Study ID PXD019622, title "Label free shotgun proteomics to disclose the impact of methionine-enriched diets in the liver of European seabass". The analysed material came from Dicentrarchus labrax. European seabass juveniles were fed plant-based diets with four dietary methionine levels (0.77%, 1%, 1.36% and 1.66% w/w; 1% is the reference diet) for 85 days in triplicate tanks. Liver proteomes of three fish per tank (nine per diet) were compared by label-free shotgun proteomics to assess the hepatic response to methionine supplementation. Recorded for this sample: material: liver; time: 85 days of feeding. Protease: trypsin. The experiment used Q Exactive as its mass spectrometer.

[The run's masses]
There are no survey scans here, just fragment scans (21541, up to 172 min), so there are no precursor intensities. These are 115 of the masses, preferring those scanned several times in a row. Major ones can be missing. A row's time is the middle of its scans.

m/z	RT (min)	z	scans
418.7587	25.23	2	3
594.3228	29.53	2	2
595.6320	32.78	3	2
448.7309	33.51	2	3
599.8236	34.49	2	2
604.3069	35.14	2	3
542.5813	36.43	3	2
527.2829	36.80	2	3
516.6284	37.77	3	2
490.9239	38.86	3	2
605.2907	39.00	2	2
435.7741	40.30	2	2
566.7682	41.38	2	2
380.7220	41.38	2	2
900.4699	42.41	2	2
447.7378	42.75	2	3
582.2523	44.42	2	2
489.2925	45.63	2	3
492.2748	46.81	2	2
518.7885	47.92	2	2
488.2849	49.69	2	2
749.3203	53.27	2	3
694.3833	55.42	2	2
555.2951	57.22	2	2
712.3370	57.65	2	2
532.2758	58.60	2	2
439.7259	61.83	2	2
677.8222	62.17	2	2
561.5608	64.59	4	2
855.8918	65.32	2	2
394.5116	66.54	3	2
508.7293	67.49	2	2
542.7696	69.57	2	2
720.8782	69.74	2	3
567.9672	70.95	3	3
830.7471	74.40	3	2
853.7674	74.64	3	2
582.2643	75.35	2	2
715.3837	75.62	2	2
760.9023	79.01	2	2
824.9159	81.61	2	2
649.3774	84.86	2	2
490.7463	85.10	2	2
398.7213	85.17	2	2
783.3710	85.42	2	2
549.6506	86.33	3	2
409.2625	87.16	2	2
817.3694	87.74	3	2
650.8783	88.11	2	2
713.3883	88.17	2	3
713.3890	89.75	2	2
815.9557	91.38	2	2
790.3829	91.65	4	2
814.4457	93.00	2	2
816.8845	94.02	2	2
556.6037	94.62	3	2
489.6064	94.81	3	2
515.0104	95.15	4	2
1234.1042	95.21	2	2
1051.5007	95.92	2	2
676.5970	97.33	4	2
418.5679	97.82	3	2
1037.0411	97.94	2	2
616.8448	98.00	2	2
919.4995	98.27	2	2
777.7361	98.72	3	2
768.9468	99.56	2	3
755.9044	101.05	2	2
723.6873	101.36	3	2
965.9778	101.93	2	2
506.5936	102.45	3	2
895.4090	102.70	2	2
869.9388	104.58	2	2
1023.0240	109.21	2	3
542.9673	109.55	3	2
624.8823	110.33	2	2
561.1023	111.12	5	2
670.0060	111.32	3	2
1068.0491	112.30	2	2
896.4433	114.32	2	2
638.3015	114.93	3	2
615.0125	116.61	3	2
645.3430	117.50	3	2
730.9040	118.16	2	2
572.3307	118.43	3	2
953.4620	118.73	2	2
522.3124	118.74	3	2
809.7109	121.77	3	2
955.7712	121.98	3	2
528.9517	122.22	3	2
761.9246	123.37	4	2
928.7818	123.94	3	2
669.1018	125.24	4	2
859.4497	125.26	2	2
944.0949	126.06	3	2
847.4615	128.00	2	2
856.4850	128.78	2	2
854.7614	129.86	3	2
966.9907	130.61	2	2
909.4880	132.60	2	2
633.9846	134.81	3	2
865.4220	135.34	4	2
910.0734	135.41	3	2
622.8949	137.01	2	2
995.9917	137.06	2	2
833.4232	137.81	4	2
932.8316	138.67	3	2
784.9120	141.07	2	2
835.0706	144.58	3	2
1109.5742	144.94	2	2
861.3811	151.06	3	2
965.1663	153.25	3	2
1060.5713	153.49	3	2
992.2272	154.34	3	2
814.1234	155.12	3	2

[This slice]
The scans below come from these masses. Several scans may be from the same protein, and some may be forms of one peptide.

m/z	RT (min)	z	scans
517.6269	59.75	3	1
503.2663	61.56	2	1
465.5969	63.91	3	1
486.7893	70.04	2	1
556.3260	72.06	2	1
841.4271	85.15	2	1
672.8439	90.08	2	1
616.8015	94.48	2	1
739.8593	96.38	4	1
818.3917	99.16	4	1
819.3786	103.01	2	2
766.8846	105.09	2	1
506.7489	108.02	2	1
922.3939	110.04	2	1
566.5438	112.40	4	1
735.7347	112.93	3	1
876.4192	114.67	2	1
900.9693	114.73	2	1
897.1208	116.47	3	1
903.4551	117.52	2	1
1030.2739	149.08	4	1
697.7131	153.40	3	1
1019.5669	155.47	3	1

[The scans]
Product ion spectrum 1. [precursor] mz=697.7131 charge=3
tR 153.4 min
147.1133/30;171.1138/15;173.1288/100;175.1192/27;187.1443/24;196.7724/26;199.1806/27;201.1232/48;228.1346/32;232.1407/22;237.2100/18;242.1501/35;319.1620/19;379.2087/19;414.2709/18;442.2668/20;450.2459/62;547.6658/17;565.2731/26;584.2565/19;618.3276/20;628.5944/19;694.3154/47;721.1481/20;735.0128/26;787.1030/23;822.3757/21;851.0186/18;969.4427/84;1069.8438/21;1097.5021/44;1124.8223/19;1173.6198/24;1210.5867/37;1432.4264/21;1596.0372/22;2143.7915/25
Putative peptide: SLAGLVVQLLQFQEDAFGR
ID confidence: almost certain
Protein: SWI/SNF complex subunit SMARCC1 (smarcc1a, A0A8C4GEV1)
Explained peaks:
173.1288,a2
969.4427,y8
450.2459,y4
201.1232,b2
694.3154,y6
1097.5021,y9
1210.5867,y10
242.1501,int. QL
228.1346,int. VQ
175.1192,y1
565.2731,y5
232.1407,y2
822.3757,y7
442.2668,b5
379.2087,y3
414.2709,a5
171.1138,int. GL

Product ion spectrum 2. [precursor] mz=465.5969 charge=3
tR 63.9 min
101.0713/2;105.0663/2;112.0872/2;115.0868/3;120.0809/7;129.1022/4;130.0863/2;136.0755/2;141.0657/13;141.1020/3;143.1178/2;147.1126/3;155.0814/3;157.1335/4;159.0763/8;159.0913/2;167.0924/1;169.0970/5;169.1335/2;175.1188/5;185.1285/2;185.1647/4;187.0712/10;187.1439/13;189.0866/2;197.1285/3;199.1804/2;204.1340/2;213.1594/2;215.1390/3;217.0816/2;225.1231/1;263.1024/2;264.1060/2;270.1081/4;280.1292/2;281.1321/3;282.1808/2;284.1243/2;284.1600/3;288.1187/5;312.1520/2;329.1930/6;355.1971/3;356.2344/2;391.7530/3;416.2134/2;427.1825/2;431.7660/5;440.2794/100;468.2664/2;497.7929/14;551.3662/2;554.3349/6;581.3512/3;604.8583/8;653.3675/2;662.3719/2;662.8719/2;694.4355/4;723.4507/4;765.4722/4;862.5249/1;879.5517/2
Putative peptide: ADTLDPALLRPGR
ID confidence: almost certain
Protein: 26S proteasome regulatory subunit 6B (psmc4, A0A8C4DJ09)
Explained peaks:
440.2794,y8++
497.7929,y9++
187.1439,int. TL-CO
187.0712,b2
604.8583,y11++
159.0763,a2
554.3349,y10++
329.1930,y3
288.1187,b3
175.1188,y1
169.0970,int. PA
431.7660,y8-NH3++
270.1081,b3-H2O
694.4355,y6-NH3
157.1335,int. AL-CO
765.4722,y7-NH3
581.3512,y5-NH3
141.1020,int. PA-CO
155.0814,int. PG
215.1390,int. TL
197.1285,int. TL-H2O
391.7530,y7++
282.1808,int. PAL
551.3662,int. PALLR
662.8719,y12++ iso1
662.3719,y12++
185.1285,int. AL
653.3675,y12-H2O++
217.0816,int. DT
468.2664,y4-NH3
879.5517,y8
356.2344,y6++
189.0866,int. DT-CO
284.1243,int. DPA
112.0872,immonium R-NH3
862.5249,y8-NH3

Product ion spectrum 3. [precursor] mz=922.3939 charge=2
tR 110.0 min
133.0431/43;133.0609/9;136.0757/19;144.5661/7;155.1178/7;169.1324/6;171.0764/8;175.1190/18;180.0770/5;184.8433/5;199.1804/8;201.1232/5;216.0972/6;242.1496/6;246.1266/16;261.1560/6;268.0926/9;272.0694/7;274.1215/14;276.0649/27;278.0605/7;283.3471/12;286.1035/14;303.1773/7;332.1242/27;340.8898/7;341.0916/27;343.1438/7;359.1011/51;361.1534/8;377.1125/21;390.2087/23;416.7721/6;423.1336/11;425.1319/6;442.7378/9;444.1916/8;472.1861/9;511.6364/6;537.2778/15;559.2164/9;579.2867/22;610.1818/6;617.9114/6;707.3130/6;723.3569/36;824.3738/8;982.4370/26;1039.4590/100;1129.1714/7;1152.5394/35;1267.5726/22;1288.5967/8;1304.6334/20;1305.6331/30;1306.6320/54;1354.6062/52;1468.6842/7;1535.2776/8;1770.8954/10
Putative peptide: ESC(+57.02)ISDLGGSDWFSQR
ID confidence: highly likely
Protein: CMP-N-acetylneuraminate-beta-galactosamide-alpha-2,3-sialyltransferase 2 (st3gal8, A0A8P4GHT6)
Explained peaks:
1039.4590,y9
1354.6062,y12
359.1011,b3-H2O
133.0431,immonium C(cam)
723.3569,y5
1152.5394,y10
982.4370,y8
390.2087,y3
1267.5726,y11
377.1125,b3
175.1190,y1
246.1266,int. C(+57.02)I-CO
537.2778,y4
274.1215,int. C(+57.02)I
559.2164,b5-H2O
472.1861,b4-H2O
361.1534,int. SC(+57.02)I
303.1773,y2
343.1438,int. SC(+57.02)I-H2O
216.0972,int. SQ
201.1232,int. IS

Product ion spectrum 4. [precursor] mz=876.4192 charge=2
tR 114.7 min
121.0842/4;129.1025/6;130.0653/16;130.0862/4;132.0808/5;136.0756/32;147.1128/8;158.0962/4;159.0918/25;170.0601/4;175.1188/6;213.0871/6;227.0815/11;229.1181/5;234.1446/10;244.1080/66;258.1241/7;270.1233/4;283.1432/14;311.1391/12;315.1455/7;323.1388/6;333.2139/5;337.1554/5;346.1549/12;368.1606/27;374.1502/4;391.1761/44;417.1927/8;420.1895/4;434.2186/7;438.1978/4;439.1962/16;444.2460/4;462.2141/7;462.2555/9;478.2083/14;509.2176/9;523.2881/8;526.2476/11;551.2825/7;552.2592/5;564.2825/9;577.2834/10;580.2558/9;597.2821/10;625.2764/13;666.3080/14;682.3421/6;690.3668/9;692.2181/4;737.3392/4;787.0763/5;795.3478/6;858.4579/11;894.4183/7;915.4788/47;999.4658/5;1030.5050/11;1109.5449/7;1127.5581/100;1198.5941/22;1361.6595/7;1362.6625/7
Putative peptide: WGFYAPDGPALDEVSK
ID confidence: almost certain
Protein: NAD(P)H oxidoreductase RTN4IP1, mitochondrial (LOC127367858, A0A8C4H5V8)
Explained peaks:
1127.5581,y11
244.1080,b2
915.4788,y9
391.1761,b3
136.0756,immonium Y
368.1606,int. GFY
159.0918,immonium W
1198.5941,y12
439.1962,int. GFYA
283.1432,int. FY-CO
625.2764,b5
311.1391,int. FY
1030.5050,y10
526.2476,int. PALDE
858.4579,y8
577.2834,y5
234.1446,y2
597.2821,a5
564.2825,y11++
690.3668,y6
462.2555,y4
147.1128,y1
551.2825,int. PDGPAL
1109.5449,y11-H2O
1361.6595,y13
1362.6625,y13 iso1
129.1025,y1-H2O
213.0871,int. PD
229.1181,int. LD
333.2139,y3
444.2460,y4-H2O
130.0862,y1-NH3
438.1978,int. PDGPA

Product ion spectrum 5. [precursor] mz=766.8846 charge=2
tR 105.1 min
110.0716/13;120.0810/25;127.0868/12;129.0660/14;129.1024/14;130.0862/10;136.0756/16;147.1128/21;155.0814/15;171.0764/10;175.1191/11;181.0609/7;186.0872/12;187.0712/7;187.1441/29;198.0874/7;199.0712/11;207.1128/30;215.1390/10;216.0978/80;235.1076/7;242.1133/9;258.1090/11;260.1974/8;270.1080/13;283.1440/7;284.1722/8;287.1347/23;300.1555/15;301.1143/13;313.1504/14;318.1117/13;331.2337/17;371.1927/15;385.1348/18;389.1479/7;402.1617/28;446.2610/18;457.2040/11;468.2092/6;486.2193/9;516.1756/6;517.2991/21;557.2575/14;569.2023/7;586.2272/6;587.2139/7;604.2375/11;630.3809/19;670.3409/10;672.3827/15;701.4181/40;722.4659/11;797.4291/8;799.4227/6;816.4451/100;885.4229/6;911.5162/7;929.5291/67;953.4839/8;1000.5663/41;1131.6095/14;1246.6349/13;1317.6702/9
Putative peptide: TNADMALN(+0.98)ALADALK
ID confidence: almost certain
Protein: Alanine--glyoxylate aminotransferase (A0A8C4EA06)
Explained peaks:
816.4451,y8
216.0978,b2
929.5291,y9
1000.5663,y10
701.4181,y7
402.1617,b4
287.1347,b3
517.2991,y5
147.1128,y1
630.3809,y6
385.1348,b4-NH3
446.2610,y4
331.2337,y3
371.1927,int. ALN(+0.98)A
300.1555,int. ALN(+0.98)
1131.6095,y11
129.1024,y1-H2O
318.1117,int. ADM
270.1080,b3-NH3
301.1143,int. NAD
1246.6349,y12
186.0872,int. NA
604.2375,b6
258.1090,int. ADA
199.0712,b2-NH3
130.0862,y1-NH3
1317.6702,y13
260.1974,y2
587.2139,b6-NH3
198.0874,b2-H2O
911.5162,y9-H2O
187.0712,int. AD
389.1479,int. ADMA
586.2272,b6-H2O
799.4227,y8-NH3
516.1756,b5-NH3

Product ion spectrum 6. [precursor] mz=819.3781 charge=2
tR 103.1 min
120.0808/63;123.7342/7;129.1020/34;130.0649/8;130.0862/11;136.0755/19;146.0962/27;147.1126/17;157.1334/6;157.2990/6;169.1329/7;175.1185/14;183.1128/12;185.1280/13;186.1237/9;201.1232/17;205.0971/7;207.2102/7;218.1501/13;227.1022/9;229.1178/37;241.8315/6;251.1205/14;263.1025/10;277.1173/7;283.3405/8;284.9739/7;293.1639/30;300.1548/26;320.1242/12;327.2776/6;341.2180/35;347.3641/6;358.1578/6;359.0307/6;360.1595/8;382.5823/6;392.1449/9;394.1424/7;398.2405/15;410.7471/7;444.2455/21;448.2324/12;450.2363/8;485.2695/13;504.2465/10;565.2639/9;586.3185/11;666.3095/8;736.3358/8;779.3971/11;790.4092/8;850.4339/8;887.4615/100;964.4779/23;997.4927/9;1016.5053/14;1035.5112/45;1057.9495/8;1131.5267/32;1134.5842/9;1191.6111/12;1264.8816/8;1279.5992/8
Putative peptide: LDMFDEPGFTSGPPK
ID confidence: almost certain
Protein: ADP-ribosylation factor GTPase-activating protein 2 (arfgap2, A0A8C4EQ07)
Explained peaks:
887.4615,y9
120.0808,immonium F
229.1178,b2
341.2180,y3
129.1020,y1-H2O
1131.5267,y11
147.1126,y1
201.1232,a2
398.2405,y4
1016.5053,y10
485.2695,y5
586.3185,y6
130.0862,y1-NH3
392.1449,int. FDE
790.4092,y8
360.1595,b3
394.1424,int. DMF

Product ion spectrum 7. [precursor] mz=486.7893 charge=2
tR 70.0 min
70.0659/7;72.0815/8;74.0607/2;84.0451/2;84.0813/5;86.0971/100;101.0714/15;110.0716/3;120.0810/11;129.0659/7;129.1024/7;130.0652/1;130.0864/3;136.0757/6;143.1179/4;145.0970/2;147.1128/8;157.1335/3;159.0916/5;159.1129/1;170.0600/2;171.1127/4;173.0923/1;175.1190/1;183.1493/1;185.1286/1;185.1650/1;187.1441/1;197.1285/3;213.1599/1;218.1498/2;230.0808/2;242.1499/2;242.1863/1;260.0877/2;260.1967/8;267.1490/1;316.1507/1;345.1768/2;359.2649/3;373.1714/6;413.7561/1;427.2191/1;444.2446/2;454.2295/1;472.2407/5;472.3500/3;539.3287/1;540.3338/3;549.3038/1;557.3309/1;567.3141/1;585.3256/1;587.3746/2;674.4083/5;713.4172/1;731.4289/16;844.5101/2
Putative peptide: GALGSDLVLK
ID confidence: almost certain
Protein: NAD(P) transhydrogenase, mitochondrial (A0A8C4EZ45)
Explained peaks:
86.0971,immonium L/I
731.4289,y7
101.0714,a2
260.1967,y2
147.1128,y1
72.0815,immonium V
129.0659,b2
129.1024,y1-H2O
373.1714,int. LGSD
84.0813,immonium K-NH3
674.4083,y6
171.1127,int. LG
143.1179,int. LG-CO
130.0864,y1-NH3
157.1335,int. AL-CO
472.3500,y4
359.2649,y3
242.1499,b3
844.5101,y8
260.0877,int. GSD
587.3746,y5
242.1863,y2-H2O
413.7561,y8-H2O++
185.1286,int. AL
713.4172,y7-H2O
316.1507,int. SDL
185.1650,int. LV-CO
213.1599,int. LV

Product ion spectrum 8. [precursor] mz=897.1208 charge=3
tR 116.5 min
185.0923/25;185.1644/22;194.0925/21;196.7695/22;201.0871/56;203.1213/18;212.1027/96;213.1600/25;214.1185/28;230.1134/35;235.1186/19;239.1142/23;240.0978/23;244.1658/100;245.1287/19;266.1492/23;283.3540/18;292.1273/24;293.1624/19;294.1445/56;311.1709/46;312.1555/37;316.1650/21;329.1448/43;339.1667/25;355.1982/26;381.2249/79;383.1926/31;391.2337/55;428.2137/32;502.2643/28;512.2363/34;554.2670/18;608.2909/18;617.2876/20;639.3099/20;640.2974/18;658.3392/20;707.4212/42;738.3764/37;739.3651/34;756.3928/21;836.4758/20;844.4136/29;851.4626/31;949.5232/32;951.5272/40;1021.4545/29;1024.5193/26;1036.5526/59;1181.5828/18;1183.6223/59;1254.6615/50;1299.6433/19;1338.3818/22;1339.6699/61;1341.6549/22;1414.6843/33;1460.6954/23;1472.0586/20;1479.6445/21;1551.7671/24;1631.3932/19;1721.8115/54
Putative peptide: QTVAEQVLVGSYC(+57.02)AFSNQGGLVHPK
ID confidence: highly likely
Protein: Eukaryotic translation initiation factor 6 (EIF6, A0A8P4KKW0)
Explained peaks:
244.1658,y2
212.1027,b2-H2O
381.2249,y3
1183.6223,y11
1036.5526,y10
201.0871,int. AE
1721.8115,y16
1254.6615,y12
311.1709,b3-H2O
329.1448,int. AEQ
707.4212,y7
738.3764,b7-H2O
312.1555,b3-NH3
230.1134,b2
739.3651,b7-NH3
512.2363,b5-NH3
1414.6843,y13
428.2137,int. VAEQ
949.5232,y9
383.1926,b4-NH3
851.4626,b8-H2O
213.1600,int. VL
185.1644,int. VL-CO
756.3928,b7
639.3099,b6-H2O
235.1186,int. HP
640.2974,b6-NH3

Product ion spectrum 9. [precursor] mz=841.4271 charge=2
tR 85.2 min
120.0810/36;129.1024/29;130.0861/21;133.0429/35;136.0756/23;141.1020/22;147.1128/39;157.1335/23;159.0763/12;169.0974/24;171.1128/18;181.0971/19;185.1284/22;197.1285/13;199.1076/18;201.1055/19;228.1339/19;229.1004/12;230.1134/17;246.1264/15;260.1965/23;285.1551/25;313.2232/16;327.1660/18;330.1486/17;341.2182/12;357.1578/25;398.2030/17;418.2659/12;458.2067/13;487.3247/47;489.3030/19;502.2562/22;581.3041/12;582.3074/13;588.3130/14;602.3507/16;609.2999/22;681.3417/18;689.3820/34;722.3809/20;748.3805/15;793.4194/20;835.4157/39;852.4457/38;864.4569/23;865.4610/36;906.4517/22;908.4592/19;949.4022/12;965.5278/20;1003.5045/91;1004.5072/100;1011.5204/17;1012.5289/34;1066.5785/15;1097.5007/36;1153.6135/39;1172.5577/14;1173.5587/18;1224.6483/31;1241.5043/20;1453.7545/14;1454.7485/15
Putative peptide: MPTQASTLYSN(+0.98)NILK
ID confidence: highly likely
Protein: NAD(P) transhydrogenase, mitochondrial (A0A8C4EZ45)
Explained peaks:
487.3247,y4
147.1128,y1
1153.6135,y10
835.4157,y7-NH3
852.4457,y7
689.3820,y6
1224.6483,y11
129.1024,y1-H2O
136.0756,immonium Y
260.1965,y2
130.0861,y1-NH3
965.5278,y8
201.1055,a2
327.1660,int. PTQ
330.1486,b3
398.2030,int. PTQA
602.3507,y5
1066.5785,y9
1454.7485,y13 iso1
1453.7545,y13
458.2067,b4
341.2182,int. NIL
229.1004,b2

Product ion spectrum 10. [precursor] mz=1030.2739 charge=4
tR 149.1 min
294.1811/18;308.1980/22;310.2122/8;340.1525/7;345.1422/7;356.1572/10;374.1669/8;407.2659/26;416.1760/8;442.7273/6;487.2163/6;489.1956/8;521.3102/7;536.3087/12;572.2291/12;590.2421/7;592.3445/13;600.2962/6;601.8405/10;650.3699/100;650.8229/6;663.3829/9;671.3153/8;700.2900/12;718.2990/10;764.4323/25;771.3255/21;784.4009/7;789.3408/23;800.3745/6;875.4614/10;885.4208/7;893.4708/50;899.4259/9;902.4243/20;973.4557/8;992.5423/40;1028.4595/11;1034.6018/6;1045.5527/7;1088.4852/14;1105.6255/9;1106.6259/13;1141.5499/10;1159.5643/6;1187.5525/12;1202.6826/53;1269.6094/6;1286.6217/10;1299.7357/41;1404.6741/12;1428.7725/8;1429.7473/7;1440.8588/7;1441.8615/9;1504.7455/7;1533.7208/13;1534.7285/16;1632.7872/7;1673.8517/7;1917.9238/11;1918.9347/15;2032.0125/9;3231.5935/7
Putative peptide: SGSAADTQAIADVVTYQLGFHSIELDEPPLVETAANLFK
ID confidence: almost certain
Protein: Proteasome subunit beta (LOC127359917, A0A8P4G2U1)
Explained peaks:
650.3699,y12++
1202.6826,y11
893.4708,y8
1299.7357,y12
992.5423,y9
407.2659,y3
764.4323,y7
789.3408,b9
308.1980,int. PPL
771.3255,b9-H2O
902.4243,b10
294.1811,y2
1534.7285,b16-NH3 iso1
1088.4852,b12
592.3445,y5
1533.7208,b16-NH3
572.2291,b7-H2O
1187.5525,b13
700.2900,b8-H2O
536.3087,int. PPLVE
356.1572,b5-H2O
601.8405,y11++
875.4614,y8-H2O
718.2990,b8
1286.6217,b14
663.3829,y6
1105.6255,y10
1428.7725,y13
973.4557,b11
374.1669,b5
310.2122,int. PLV
489.1956,b6
416.1760,int. ADTQ
521.3102,y4
345.1422,int. DTQ
590.2421,b7
1269.6094,b14-NH3
1159.5643,a13

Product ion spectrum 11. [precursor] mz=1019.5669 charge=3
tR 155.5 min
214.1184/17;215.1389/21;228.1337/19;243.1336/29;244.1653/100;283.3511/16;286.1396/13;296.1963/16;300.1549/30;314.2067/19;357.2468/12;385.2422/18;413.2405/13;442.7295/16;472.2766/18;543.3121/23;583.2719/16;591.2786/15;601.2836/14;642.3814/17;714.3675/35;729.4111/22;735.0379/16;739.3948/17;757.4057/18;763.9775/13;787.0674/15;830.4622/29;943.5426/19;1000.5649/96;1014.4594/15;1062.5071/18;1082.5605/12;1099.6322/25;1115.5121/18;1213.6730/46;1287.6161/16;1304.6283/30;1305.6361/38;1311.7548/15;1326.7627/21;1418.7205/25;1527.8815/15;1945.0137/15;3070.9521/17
Putative peptide: IEGITAEFSNLELLSLINVGLTSVADIPK
ID confidence: almost certain
Protein: Acidic leucine-rich nuclear phosphoprotein 32 family member (LOC127359619, A0A8C4E3Q3)
Explained peaks:
244.1653,y2
1000.5649,y10
1213.6730,y12
1305.6361,b12 iso1
714.3675,b7
1304.6283,b12
300.1549,b3
830.4622,y8
243.1336,b2
1099.6322,y11
543.3121,y5
729.4111,y7
1326.7627,y13
215.1389,a2
228.1337,int. NL
943.5426,y9
314.2067,int. LLS
385.2422,a4
1062.5071,b10
472.2766,y4
214.1184,int. NV
642.3814,y6
296.1963,int. LLS-H2O
1287.6161,b12-NH3
286.1396,int. VAD
413.2405,b4
357.2468,y3

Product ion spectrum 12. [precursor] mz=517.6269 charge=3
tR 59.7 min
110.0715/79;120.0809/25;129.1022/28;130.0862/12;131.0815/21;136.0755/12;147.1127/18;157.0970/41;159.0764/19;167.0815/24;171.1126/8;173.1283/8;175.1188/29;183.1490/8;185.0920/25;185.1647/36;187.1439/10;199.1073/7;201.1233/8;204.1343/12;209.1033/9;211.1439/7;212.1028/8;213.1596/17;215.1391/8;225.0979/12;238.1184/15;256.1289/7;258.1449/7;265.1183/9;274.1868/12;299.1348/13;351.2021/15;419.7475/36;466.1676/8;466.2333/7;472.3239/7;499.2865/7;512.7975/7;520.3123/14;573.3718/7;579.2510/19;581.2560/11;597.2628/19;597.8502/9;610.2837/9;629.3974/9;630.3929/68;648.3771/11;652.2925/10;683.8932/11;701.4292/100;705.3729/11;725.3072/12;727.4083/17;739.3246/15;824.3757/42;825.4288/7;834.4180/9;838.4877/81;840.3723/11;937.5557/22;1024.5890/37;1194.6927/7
Putative peptide: not identified

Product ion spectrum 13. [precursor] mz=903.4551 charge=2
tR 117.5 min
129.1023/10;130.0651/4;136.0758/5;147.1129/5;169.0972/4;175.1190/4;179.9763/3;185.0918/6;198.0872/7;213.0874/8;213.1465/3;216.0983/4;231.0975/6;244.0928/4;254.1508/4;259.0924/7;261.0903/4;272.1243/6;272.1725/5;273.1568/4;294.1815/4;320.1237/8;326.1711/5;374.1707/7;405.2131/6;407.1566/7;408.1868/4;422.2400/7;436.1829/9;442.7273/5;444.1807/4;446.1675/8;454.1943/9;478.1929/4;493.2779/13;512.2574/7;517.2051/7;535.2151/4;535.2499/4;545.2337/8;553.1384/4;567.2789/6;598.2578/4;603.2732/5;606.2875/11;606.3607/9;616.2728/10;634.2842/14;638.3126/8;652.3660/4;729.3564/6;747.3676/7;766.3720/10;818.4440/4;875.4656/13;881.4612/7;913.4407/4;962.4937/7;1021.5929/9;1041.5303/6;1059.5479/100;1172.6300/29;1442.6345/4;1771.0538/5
Putative peptide: ASGFDGVLPSGPDIAQFK
ID confidence: almost certain
Protein: ADP-ribosylation factor GTPase-activating protein 2 (arfgap2, A0A8C4EQ07)
Explained peaks:
1059.5479,y10
1172.6300,y11
634.2842,b7
493.2779,y4
875.4656,y8
606.2875,a7
616.2728,b7-H2O
129.1023,y1-H2O
606.3607,y5
454.1943,int. PSGPD
320.1237,int. GFD
213.0874,int. PD
517.2051,b6-H2O
962.4937,y9
198.0872,b3-H2O
407.1566,int. SGFD
422.2400,y3
747.3676,b8
1041.5303,y10-H2O
272.1243,int. DGV
405.2131,y3-NH3
729.3564,b8-H2O
567.2789,int. PSGPDI
185.0918,int. PS
147.1129,y1
326.1711,int. PDI
818.4440,y7
913.4407,b10-H2O
478.1929,b5
216.0983,b3
535.2151,b6
294.1815,y2

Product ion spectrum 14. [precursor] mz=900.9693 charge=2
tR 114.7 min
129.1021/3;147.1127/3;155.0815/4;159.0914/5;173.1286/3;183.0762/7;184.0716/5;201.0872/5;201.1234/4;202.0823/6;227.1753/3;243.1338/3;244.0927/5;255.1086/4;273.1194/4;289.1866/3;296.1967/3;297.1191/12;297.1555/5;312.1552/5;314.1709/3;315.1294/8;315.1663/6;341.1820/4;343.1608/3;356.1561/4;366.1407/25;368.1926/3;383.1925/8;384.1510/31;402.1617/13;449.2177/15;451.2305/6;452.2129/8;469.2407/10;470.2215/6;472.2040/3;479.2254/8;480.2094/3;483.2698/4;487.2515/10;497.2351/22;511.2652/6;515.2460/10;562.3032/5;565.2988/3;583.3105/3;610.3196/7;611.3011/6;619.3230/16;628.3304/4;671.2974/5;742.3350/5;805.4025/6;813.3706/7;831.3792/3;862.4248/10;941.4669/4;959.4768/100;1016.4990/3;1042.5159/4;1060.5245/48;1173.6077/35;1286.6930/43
Putative peptide: EANSIIITPGWGLC(+57.02)AAK
ID confidence: almost certain
Protein: NAD(P) transhydrogenase, mitochondrial (A0A8C4EZ45)
Explained peaks:
959.4768,y9
1060.5245,y10
1286.6930,y12
1173.6077,y11
384.1510,b4-H2O
497.2351,b5-H2O
619.3230,y6
449.2177,y4
402.1617,b4
297.1191,b3-H2O
515.2460,b5
487.2515,a5
862.4248,y8
315.1294,b3
610.3196,b6-H2O
183.0762,b2-H2O
805.4025,y7
611.3011,b6-NH3
315.1663,int. NSI
511.2652,int. PGWGL
202.0823,int. NS
201.0872,b2
184.0716,int. NS-H2O
562.3032,y5
297.1555,int. NSI-H2O
671.2974,int. PGWGLC(+57.02)
159.0914,immonium W
1042.5159,y10-H2O
155.0815,int. PG
201.1234,y2-NH3
255.1086,int. ANS-H2O
628.3304,b6
273.1194,int. ANS
227.1753,int. II
147.1127,y1
129.1021,y1-H2O
289.1866,y3

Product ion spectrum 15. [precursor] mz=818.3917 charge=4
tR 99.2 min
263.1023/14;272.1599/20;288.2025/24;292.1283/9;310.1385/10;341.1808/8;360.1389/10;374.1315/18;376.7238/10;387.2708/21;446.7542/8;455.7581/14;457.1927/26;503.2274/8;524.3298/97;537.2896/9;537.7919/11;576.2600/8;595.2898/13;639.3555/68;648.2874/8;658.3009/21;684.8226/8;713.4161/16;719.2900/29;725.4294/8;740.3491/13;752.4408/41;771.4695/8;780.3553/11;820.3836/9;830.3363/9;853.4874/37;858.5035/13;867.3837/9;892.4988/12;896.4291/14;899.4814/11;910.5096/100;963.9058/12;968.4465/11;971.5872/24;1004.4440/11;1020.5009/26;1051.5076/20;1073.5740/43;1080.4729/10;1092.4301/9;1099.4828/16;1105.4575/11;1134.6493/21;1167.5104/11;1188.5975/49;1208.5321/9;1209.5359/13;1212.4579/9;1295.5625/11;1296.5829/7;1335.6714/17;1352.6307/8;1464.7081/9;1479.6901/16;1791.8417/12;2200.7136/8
Putative peptide: AISPDKEYFHYQPTEEFDYGTIDHVIR
ID confidence: almost certain
Protein: NAD(P) transhydrogenase, mitochondrial (A0A8C4EZ45)
Explained peaks:
910.5096,y8
524.3298,y4
639.3555,y5
1188.5975,y10
1073.5740,y9
752.4408,y6
853.4874,y7
719.2900,int. PTEEFD
457.1927,int. PTEE
288.2025,y2
387.2708,y3
272.1599,b3
1051.5076,b9
1335.6714,y11
1479.6901,b12
1099.4828,b18++
896.4291,y15++
455.7581,y8++
263.1023,int. FD
740.3491,b12++
1209.5359,b20++
892.4988,y8-H2O
1791.8417,y15
968.4465,b16++
780.3553,b13-NH3++
537.7919,y9++ iso1
360.1389,int. TEE
376.7238,y6++
1464.7081,y12
537.2896,y9++
292.1283,int. YQ
341.1808,int. PDK
446.7542,y8-H2O++

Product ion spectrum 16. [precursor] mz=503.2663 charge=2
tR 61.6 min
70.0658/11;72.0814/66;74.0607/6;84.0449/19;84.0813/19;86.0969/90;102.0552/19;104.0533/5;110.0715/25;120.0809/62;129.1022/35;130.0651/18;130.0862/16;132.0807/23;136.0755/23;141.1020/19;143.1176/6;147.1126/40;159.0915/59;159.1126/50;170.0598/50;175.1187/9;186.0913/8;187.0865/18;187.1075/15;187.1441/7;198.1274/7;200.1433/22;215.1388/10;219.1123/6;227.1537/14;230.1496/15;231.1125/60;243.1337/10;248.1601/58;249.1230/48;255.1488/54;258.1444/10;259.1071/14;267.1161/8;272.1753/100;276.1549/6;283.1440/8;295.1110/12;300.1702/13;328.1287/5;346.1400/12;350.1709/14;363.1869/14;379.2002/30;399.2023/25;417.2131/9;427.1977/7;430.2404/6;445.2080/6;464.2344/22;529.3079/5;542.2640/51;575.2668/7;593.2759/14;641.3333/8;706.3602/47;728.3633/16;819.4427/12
Putative peptide: WILETSEK
ID confidence: almost certain
Protein: Cellular retinoic acid-binding protein 1 (A0A8C4E8R6)
Explained peaks:
272.1753,a2
86.0969,immonium L/I
159.0915,immonium W
706.3602,y6
147.1126,y1
129.1022,y1-H2O
464.2344,y4
102.0552,immonium E
84.0449,immonium E-H2O
84.0813,immonium K-NH3
130.0862,y1-NH3
593.2759,y5
363.1869,y3
300.1702,b2
819.4427,y7
258.1444,y2-H2O
575.2668,y5-H2O
276.1549,y2
74.0607,immonium T
Probable co-eluting peptide: EFSVYMTK (2+), giving y2 248.1601, y3 379.2002, y4 542.2640, y5 641.3333, y6 728.3633

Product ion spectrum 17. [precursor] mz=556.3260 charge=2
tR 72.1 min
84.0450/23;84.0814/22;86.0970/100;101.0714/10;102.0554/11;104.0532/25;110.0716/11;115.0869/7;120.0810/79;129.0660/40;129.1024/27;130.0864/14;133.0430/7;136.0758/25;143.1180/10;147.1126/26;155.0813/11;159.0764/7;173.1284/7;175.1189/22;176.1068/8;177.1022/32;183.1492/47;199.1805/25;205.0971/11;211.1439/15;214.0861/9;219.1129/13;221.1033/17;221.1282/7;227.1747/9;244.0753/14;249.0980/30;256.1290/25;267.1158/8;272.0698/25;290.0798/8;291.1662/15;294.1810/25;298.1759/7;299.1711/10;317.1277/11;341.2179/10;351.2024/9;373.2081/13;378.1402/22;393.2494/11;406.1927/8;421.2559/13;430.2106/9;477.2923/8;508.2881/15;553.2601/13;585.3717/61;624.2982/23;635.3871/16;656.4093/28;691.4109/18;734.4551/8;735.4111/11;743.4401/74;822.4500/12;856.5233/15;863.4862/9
Putative peptide: TGPLSAPILSR
ID confidence: almost certain
Protein: Ufm1-specific protease 2 (ufsp2, A0A8P4JXS1)
Explained peaks:
86.0970,immonium L/I
743.4401,y7
585.3717,y5
656.4093,y6
256.1290,b3
175.1189,y1
856.5233,y8
351.2024,b4-H2O
477.2923,y9++
159.0764,b2
298.1759,int. PLS
Probable co-eluting peptide: GFGNIAFDSGK (2+), giving y1 147.1126, b2 205.0971, y3 291.1662, y4 406.1927, y5 553.2601, y6 624.2982

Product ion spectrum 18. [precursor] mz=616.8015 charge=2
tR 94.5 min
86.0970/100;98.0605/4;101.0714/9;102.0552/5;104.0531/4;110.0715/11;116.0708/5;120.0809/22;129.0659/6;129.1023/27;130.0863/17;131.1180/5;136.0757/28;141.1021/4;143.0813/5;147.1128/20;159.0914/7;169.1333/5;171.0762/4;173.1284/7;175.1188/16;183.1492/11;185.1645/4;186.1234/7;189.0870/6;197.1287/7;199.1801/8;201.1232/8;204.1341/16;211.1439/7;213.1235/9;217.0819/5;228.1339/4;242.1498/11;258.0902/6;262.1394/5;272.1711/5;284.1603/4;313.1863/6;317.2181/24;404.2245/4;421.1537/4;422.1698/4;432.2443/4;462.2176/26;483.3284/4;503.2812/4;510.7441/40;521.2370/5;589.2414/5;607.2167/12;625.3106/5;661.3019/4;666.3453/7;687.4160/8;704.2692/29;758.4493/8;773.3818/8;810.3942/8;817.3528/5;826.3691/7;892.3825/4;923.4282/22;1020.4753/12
Putative peptide: (+42.01)-AVPPC(+57.02)YADLGK
ID confidence: almost certain
Protein: Non-selective voltage-gated ion channel VDAC2 (vdac2, A0A8C4GVP1)
Explained peaks:
86.0970,immonium L/I
510.7441,y9++
704.2692,int. PPC(+57.02)YAD
136.0757,immonium Y
129.1023,y1-H2O
462.2176,y8++
317.2181,y3
923.4282,y8
147.1128,y1
130.0863,y1-NH3
204.1341,y2
607.2167,int. PC(+57.02)YAD
1020.4753,y9
213.1235,b2
666.3453,y6
186.1234,y2-H2O
197.1287,int. VP
826.3691,y7
258.0902,int. PC(+57.02)
589.2414,int. PPC(+57.02)YA
169.1333,int. VP-CO
432.2443,y4
503.2812,y5
421.1537,int. PC(+57.02)Y

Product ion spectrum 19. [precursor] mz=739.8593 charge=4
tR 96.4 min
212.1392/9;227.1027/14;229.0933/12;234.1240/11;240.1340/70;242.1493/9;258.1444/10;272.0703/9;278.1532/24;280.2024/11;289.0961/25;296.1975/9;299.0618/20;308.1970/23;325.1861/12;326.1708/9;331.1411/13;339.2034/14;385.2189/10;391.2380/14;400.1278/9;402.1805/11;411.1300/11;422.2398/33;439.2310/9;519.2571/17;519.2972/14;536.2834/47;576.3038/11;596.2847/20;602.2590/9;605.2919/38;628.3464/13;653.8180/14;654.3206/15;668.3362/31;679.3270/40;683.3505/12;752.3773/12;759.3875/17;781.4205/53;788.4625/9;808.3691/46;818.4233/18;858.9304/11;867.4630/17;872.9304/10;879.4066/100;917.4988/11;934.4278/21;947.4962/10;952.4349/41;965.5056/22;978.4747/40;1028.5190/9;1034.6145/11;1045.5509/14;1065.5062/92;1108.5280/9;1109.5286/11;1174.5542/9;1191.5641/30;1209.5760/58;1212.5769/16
Putative peptide: EKPEVSSDHSLPPLNNFSVAEC(+57.02)QLMK
ID confidence: highly likely
Protein: non-specific serine/threonine protein kinase (A0A8P4KN27)
Explained peaks:
879.4066,y7
1065.5062,y9
240.1340,b2-H2O
1209.5760,b11
536.2834,int. PPLNN
808.3691,y6
679.3270,y5
978.4747,y8
605.2919,b11++
422.2398,int. PPLN
1191.5641,b11-H2O
289.0961,int. C(+57.02)Q
278.1532,y2
308.1970,int. LPP
596.2847,b11-H2O++
1212.5769,y10
654.3206,b12++ iso1
519.2972,y4
391.2380,y3
227.1027,int. PE
653.8180,b12++
683.3505,int. PPLNNF
229.0933,int. NN
325.1861,int. PLN
402.1805,int. C(+57.02)QL
872.9304,b16++
258.1444,b2
326.1708,int. PEV
242.1493,int. QL
439.2310,int. PLNN

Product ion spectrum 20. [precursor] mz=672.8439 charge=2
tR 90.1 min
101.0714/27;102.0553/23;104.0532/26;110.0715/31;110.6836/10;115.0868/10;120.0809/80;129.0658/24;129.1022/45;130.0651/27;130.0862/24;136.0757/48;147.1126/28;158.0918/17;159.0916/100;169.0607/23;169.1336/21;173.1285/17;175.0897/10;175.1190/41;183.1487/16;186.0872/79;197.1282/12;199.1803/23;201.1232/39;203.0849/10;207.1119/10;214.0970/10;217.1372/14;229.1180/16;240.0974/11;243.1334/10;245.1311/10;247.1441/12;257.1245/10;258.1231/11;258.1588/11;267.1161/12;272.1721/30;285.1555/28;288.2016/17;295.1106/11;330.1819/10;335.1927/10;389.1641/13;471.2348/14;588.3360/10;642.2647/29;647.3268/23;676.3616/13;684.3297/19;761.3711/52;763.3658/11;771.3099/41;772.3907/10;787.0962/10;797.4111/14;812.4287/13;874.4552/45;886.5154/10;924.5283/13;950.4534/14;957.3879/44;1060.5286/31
Putative peptide: GQVWINGMNLGR
ID confidence: almost certain
Protein: Beta-galactosidase (glb1l, A0A8C4DAQ0)
Explained peaks:
159.0916,immonium W
186.0872,b2
761.3711,y7
874.4552,y8
175.1190,y1
1060.5286,y9
285.1555,b3
101.0714,immonium Q
104.0532,immonium M
647.3268,y6
169.0607,b2-NH3
158.0918,a2
471.2348,b4

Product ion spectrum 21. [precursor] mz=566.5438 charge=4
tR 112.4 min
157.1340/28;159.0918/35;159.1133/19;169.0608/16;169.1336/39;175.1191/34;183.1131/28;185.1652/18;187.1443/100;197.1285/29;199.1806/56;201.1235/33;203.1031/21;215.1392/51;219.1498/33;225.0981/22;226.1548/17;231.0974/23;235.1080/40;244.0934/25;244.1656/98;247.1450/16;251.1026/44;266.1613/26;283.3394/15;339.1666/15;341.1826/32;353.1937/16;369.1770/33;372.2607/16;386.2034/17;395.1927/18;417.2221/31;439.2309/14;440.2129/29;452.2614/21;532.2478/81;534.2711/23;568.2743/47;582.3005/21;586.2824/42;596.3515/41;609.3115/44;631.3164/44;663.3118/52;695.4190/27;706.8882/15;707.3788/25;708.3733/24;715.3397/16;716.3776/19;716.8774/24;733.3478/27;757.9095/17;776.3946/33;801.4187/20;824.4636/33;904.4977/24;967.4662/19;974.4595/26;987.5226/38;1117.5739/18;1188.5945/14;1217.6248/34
Putative peptide: QGSLAEFVTLTEYEVSHKPK
ID confidence: almost certain
Protein: NAD(P)H oxidoreductase RTN4IP1, mitochondrial (LOC127367858, A0A8C4H5V8)
Explained peaks:
244.1656,y2
568.2743,b6-H2O
609.3115,y10++
586.2824,b6
596.3515,y5
987.5226,y8
1217.6248,y10
824.4636,y7
369.1770,b4-NH3
440.2129,b5-NH3
733.3478,b7
695.4190,y6
707.3788,y12-H2O++
716.8774,y12++ iso1
452.2614,int. VSHK
716.3776,y12++
226.1548,y2-H2O
386.2034,b4
372.2607,y3
715.3397,b7-H2O
353.1937,int. SHK
169.0608,b2-NH3
439.2309,b5-H2O

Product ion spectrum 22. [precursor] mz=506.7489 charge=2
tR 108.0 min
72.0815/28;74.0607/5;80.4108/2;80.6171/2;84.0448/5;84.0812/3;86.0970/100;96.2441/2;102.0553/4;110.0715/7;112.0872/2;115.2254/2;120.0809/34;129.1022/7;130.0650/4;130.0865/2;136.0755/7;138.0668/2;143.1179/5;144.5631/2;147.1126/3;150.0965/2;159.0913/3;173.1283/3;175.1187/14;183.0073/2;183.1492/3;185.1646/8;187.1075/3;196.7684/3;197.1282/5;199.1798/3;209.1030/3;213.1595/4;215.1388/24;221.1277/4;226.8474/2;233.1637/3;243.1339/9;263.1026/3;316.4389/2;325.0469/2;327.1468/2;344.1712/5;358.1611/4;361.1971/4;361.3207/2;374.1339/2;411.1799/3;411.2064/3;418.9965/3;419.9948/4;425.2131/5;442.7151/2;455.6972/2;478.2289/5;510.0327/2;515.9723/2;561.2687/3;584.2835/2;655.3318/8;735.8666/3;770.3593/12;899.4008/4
Putative peptide: LEDFFWR
ID confidence: almost certain
Protein: CMP-N-acetylneuraminate-beta-galactosamide-alpha-2,3-sialyltransferase 4 (st3gal4, A0A8C4GNI2)
Explained peaks:
86.0970,immonium L/I
120.0809,immonium F
215.1388,a2
175.1187,y1
770.3593,y5
243.1339,b2
655.3318,y4
344.1712,y2-NH3
84.0448,immonium E-H2O
899.4008,y6
102.0553,immonium E
361.1971,y2
358.1611,b3
263.1026,int. DF
159.0913,immonium W
112.0872,immonium R-NH3

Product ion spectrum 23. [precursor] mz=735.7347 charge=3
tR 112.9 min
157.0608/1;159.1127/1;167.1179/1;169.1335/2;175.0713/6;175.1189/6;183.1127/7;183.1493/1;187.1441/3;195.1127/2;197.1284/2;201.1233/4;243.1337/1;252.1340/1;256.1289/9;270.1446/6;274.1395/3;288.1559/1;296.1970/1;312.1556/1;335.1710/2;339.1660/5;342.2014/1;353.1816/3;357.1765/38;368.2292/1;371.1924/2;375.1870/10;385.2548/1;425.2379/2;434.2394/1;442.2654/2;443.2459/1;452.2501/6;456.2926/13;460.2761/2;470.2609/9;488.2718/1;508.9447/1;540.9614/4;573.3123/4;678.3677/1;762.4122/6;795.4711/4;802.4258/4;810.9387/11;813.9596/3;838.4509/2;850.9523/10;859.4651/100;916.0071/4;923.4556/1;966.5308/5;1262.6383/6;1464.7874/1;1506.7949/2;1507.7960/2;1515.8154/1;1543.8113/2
Putative peptide: SSVTIPPPAC(+57.02)MLRPLEAPLR
ID confidence: almost certain
Protein: Alanine--glyoxylate aminotransferase (A0A8C4EA06)
Explained peaks:
859.4651,y15++
357.1765,b4-H2O
456.2926,y4
810.9387,b15++
375.1870,b4
850.9523,y15-NH3++
256.1289,b3-H2O
470.2609,b5-H2O
183.1127,int. VT-H2O
175.1189,y1
175.0713,b2
270.1446,int. SVT-H2O
762.4122,y13++
966.5308,y17++
802.4258,b15-NH3++
916.0071,y16++
795.4711,y7
201.1233,int. VT
274.1395,b3
1507.7960,y13-NH3 iso1
1506.7949,y13-NH3
460.2761,a5
195.1127,int. PP
385.2548,y3
368.2292,y3-NH3
488.2718,b5
243.1337,int. LE
157.0608,b2-H2O
288.1559,int. SVT
678.3677,y11++
167.1179,int. PP-CO

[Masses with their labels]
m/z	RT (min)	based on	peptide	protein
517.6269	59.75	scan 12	no label	-
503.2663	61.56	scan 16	WILETSEK	Cellular retinoic acid-binding protein 1 (A0A8C4E8R6)
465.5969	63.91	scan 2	ADTLDPALLRPGR	psmc4
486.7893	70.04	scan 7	GALGSDLVLK	NAD(P) transhydrogenase, mitochondrial (A0A8C4EZ45)
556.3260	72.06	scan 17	TGPLSAPILSR	ufsp2
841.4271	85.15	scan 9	MPTQASTLYSN(+0.98)NILK	NAD(P) transhydrogenase, mitochondrial (A0A8C4EZ45)
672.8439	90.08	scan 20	GQVWINGMNLGR	glb1l
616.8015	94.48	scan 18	(+42.01)-AVPPC(+57.02)YADLGK	vdac2
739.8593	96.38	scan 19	EKPEVSSDHSLPPLNNFSVAEC(+57.02)QLMK	non-specific serine/threonine protein kinase (A0A8P4KN27)
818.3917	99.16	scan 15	AISPDKEYFHYQPTEEFDYGTIDHVIR	NAD(P) transhydrogenase, mitochondrial (A0A8C4EZ45)
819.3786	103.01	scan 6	LDMFDEPGFTSGPPK	arfgap2
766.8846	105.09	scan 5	TNADMALN(+0.98)ALADALK	Alanine--glyoxylate aminotransferase (A0A8C4EA06)
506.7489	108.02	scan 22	LEDFFWR	st3gal4
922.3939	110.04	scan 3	ESC(+57.02)ISDLGGSDWFSQR	st3gal8
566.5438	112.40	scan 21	QGSLAEFVTLTEYEVSHKPK	NAD(P)H oxidoreductase RTN4IP1, mitochondrial (A0A8C4H5V8)
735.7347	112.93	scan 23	SSVTIPPPAC(+57.02)MLRPLEAPLR	Alanine--glyoxylate aminotransferase (A0A8C4EA06)
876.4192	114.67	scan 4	WGFYAPDGPALDEVSK	NAD(P)H oxidoreductase RTN4IP1, mitochondrial (A0A8C4H5V8)
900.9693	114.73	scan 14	EANSIIITPGWGLC(+57.02)AAK	NAD(P) transhydrogenase, mitochondrial (A0A8C4EZ45)
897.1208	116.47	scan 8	QTVAEQVLVGSYC(+57.02)AFSNQGGLVHPK	EIF6
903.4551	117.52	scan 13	ASGFDGVLPSGPDIAQFK	arfgap2
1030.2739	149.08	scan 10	SGSAADTQAIADVVTYQLGFHSIELDEPPLVETAANLFK	Proteasome subunit beta (A0A8P4G2U1)
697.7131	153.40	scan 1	SLAGLVVQLLQFQEDAFGR	smarcc1a
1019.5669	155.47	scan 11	IEGITAEFSNLELLSLINVGLTSVADIPK	Acidic leucine-rich nuclear phosphoprotein 32 family member (A0A8C4E3Q3)

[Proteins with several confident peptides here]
- Scans 4 and 21: 2 peptides of NAD(P)H oxidoreductase RTN4IP1, mitochondrial (LOC127367858, A0A8C4H5V8). These scans cover residues 154-173 and 343-358 of its 431 residues.
- Scans 5 and 23: 2 peptides of Alanine--glyoxylate aminotransferase (A0A8C4EA06). These scans cover residues 41-60 and 409-423 of its 430 residues.
- Scans 6 and 13: 2 peptides of ADP-ribosylation factor GTPase-activating protein 2 (arfgap2, A0A8C4EQ07). These scans cover residues 365-379 and 504-521 of its 549 residues.
- Scans 7, 9, 14 and 15: 4 peptides of NAD(P) transhydrogenase, mitochondrial (A0A8C4EZ45). These scans cover residues 119-128, 381-395, 399-425 and 923-939 of its 1085 residues.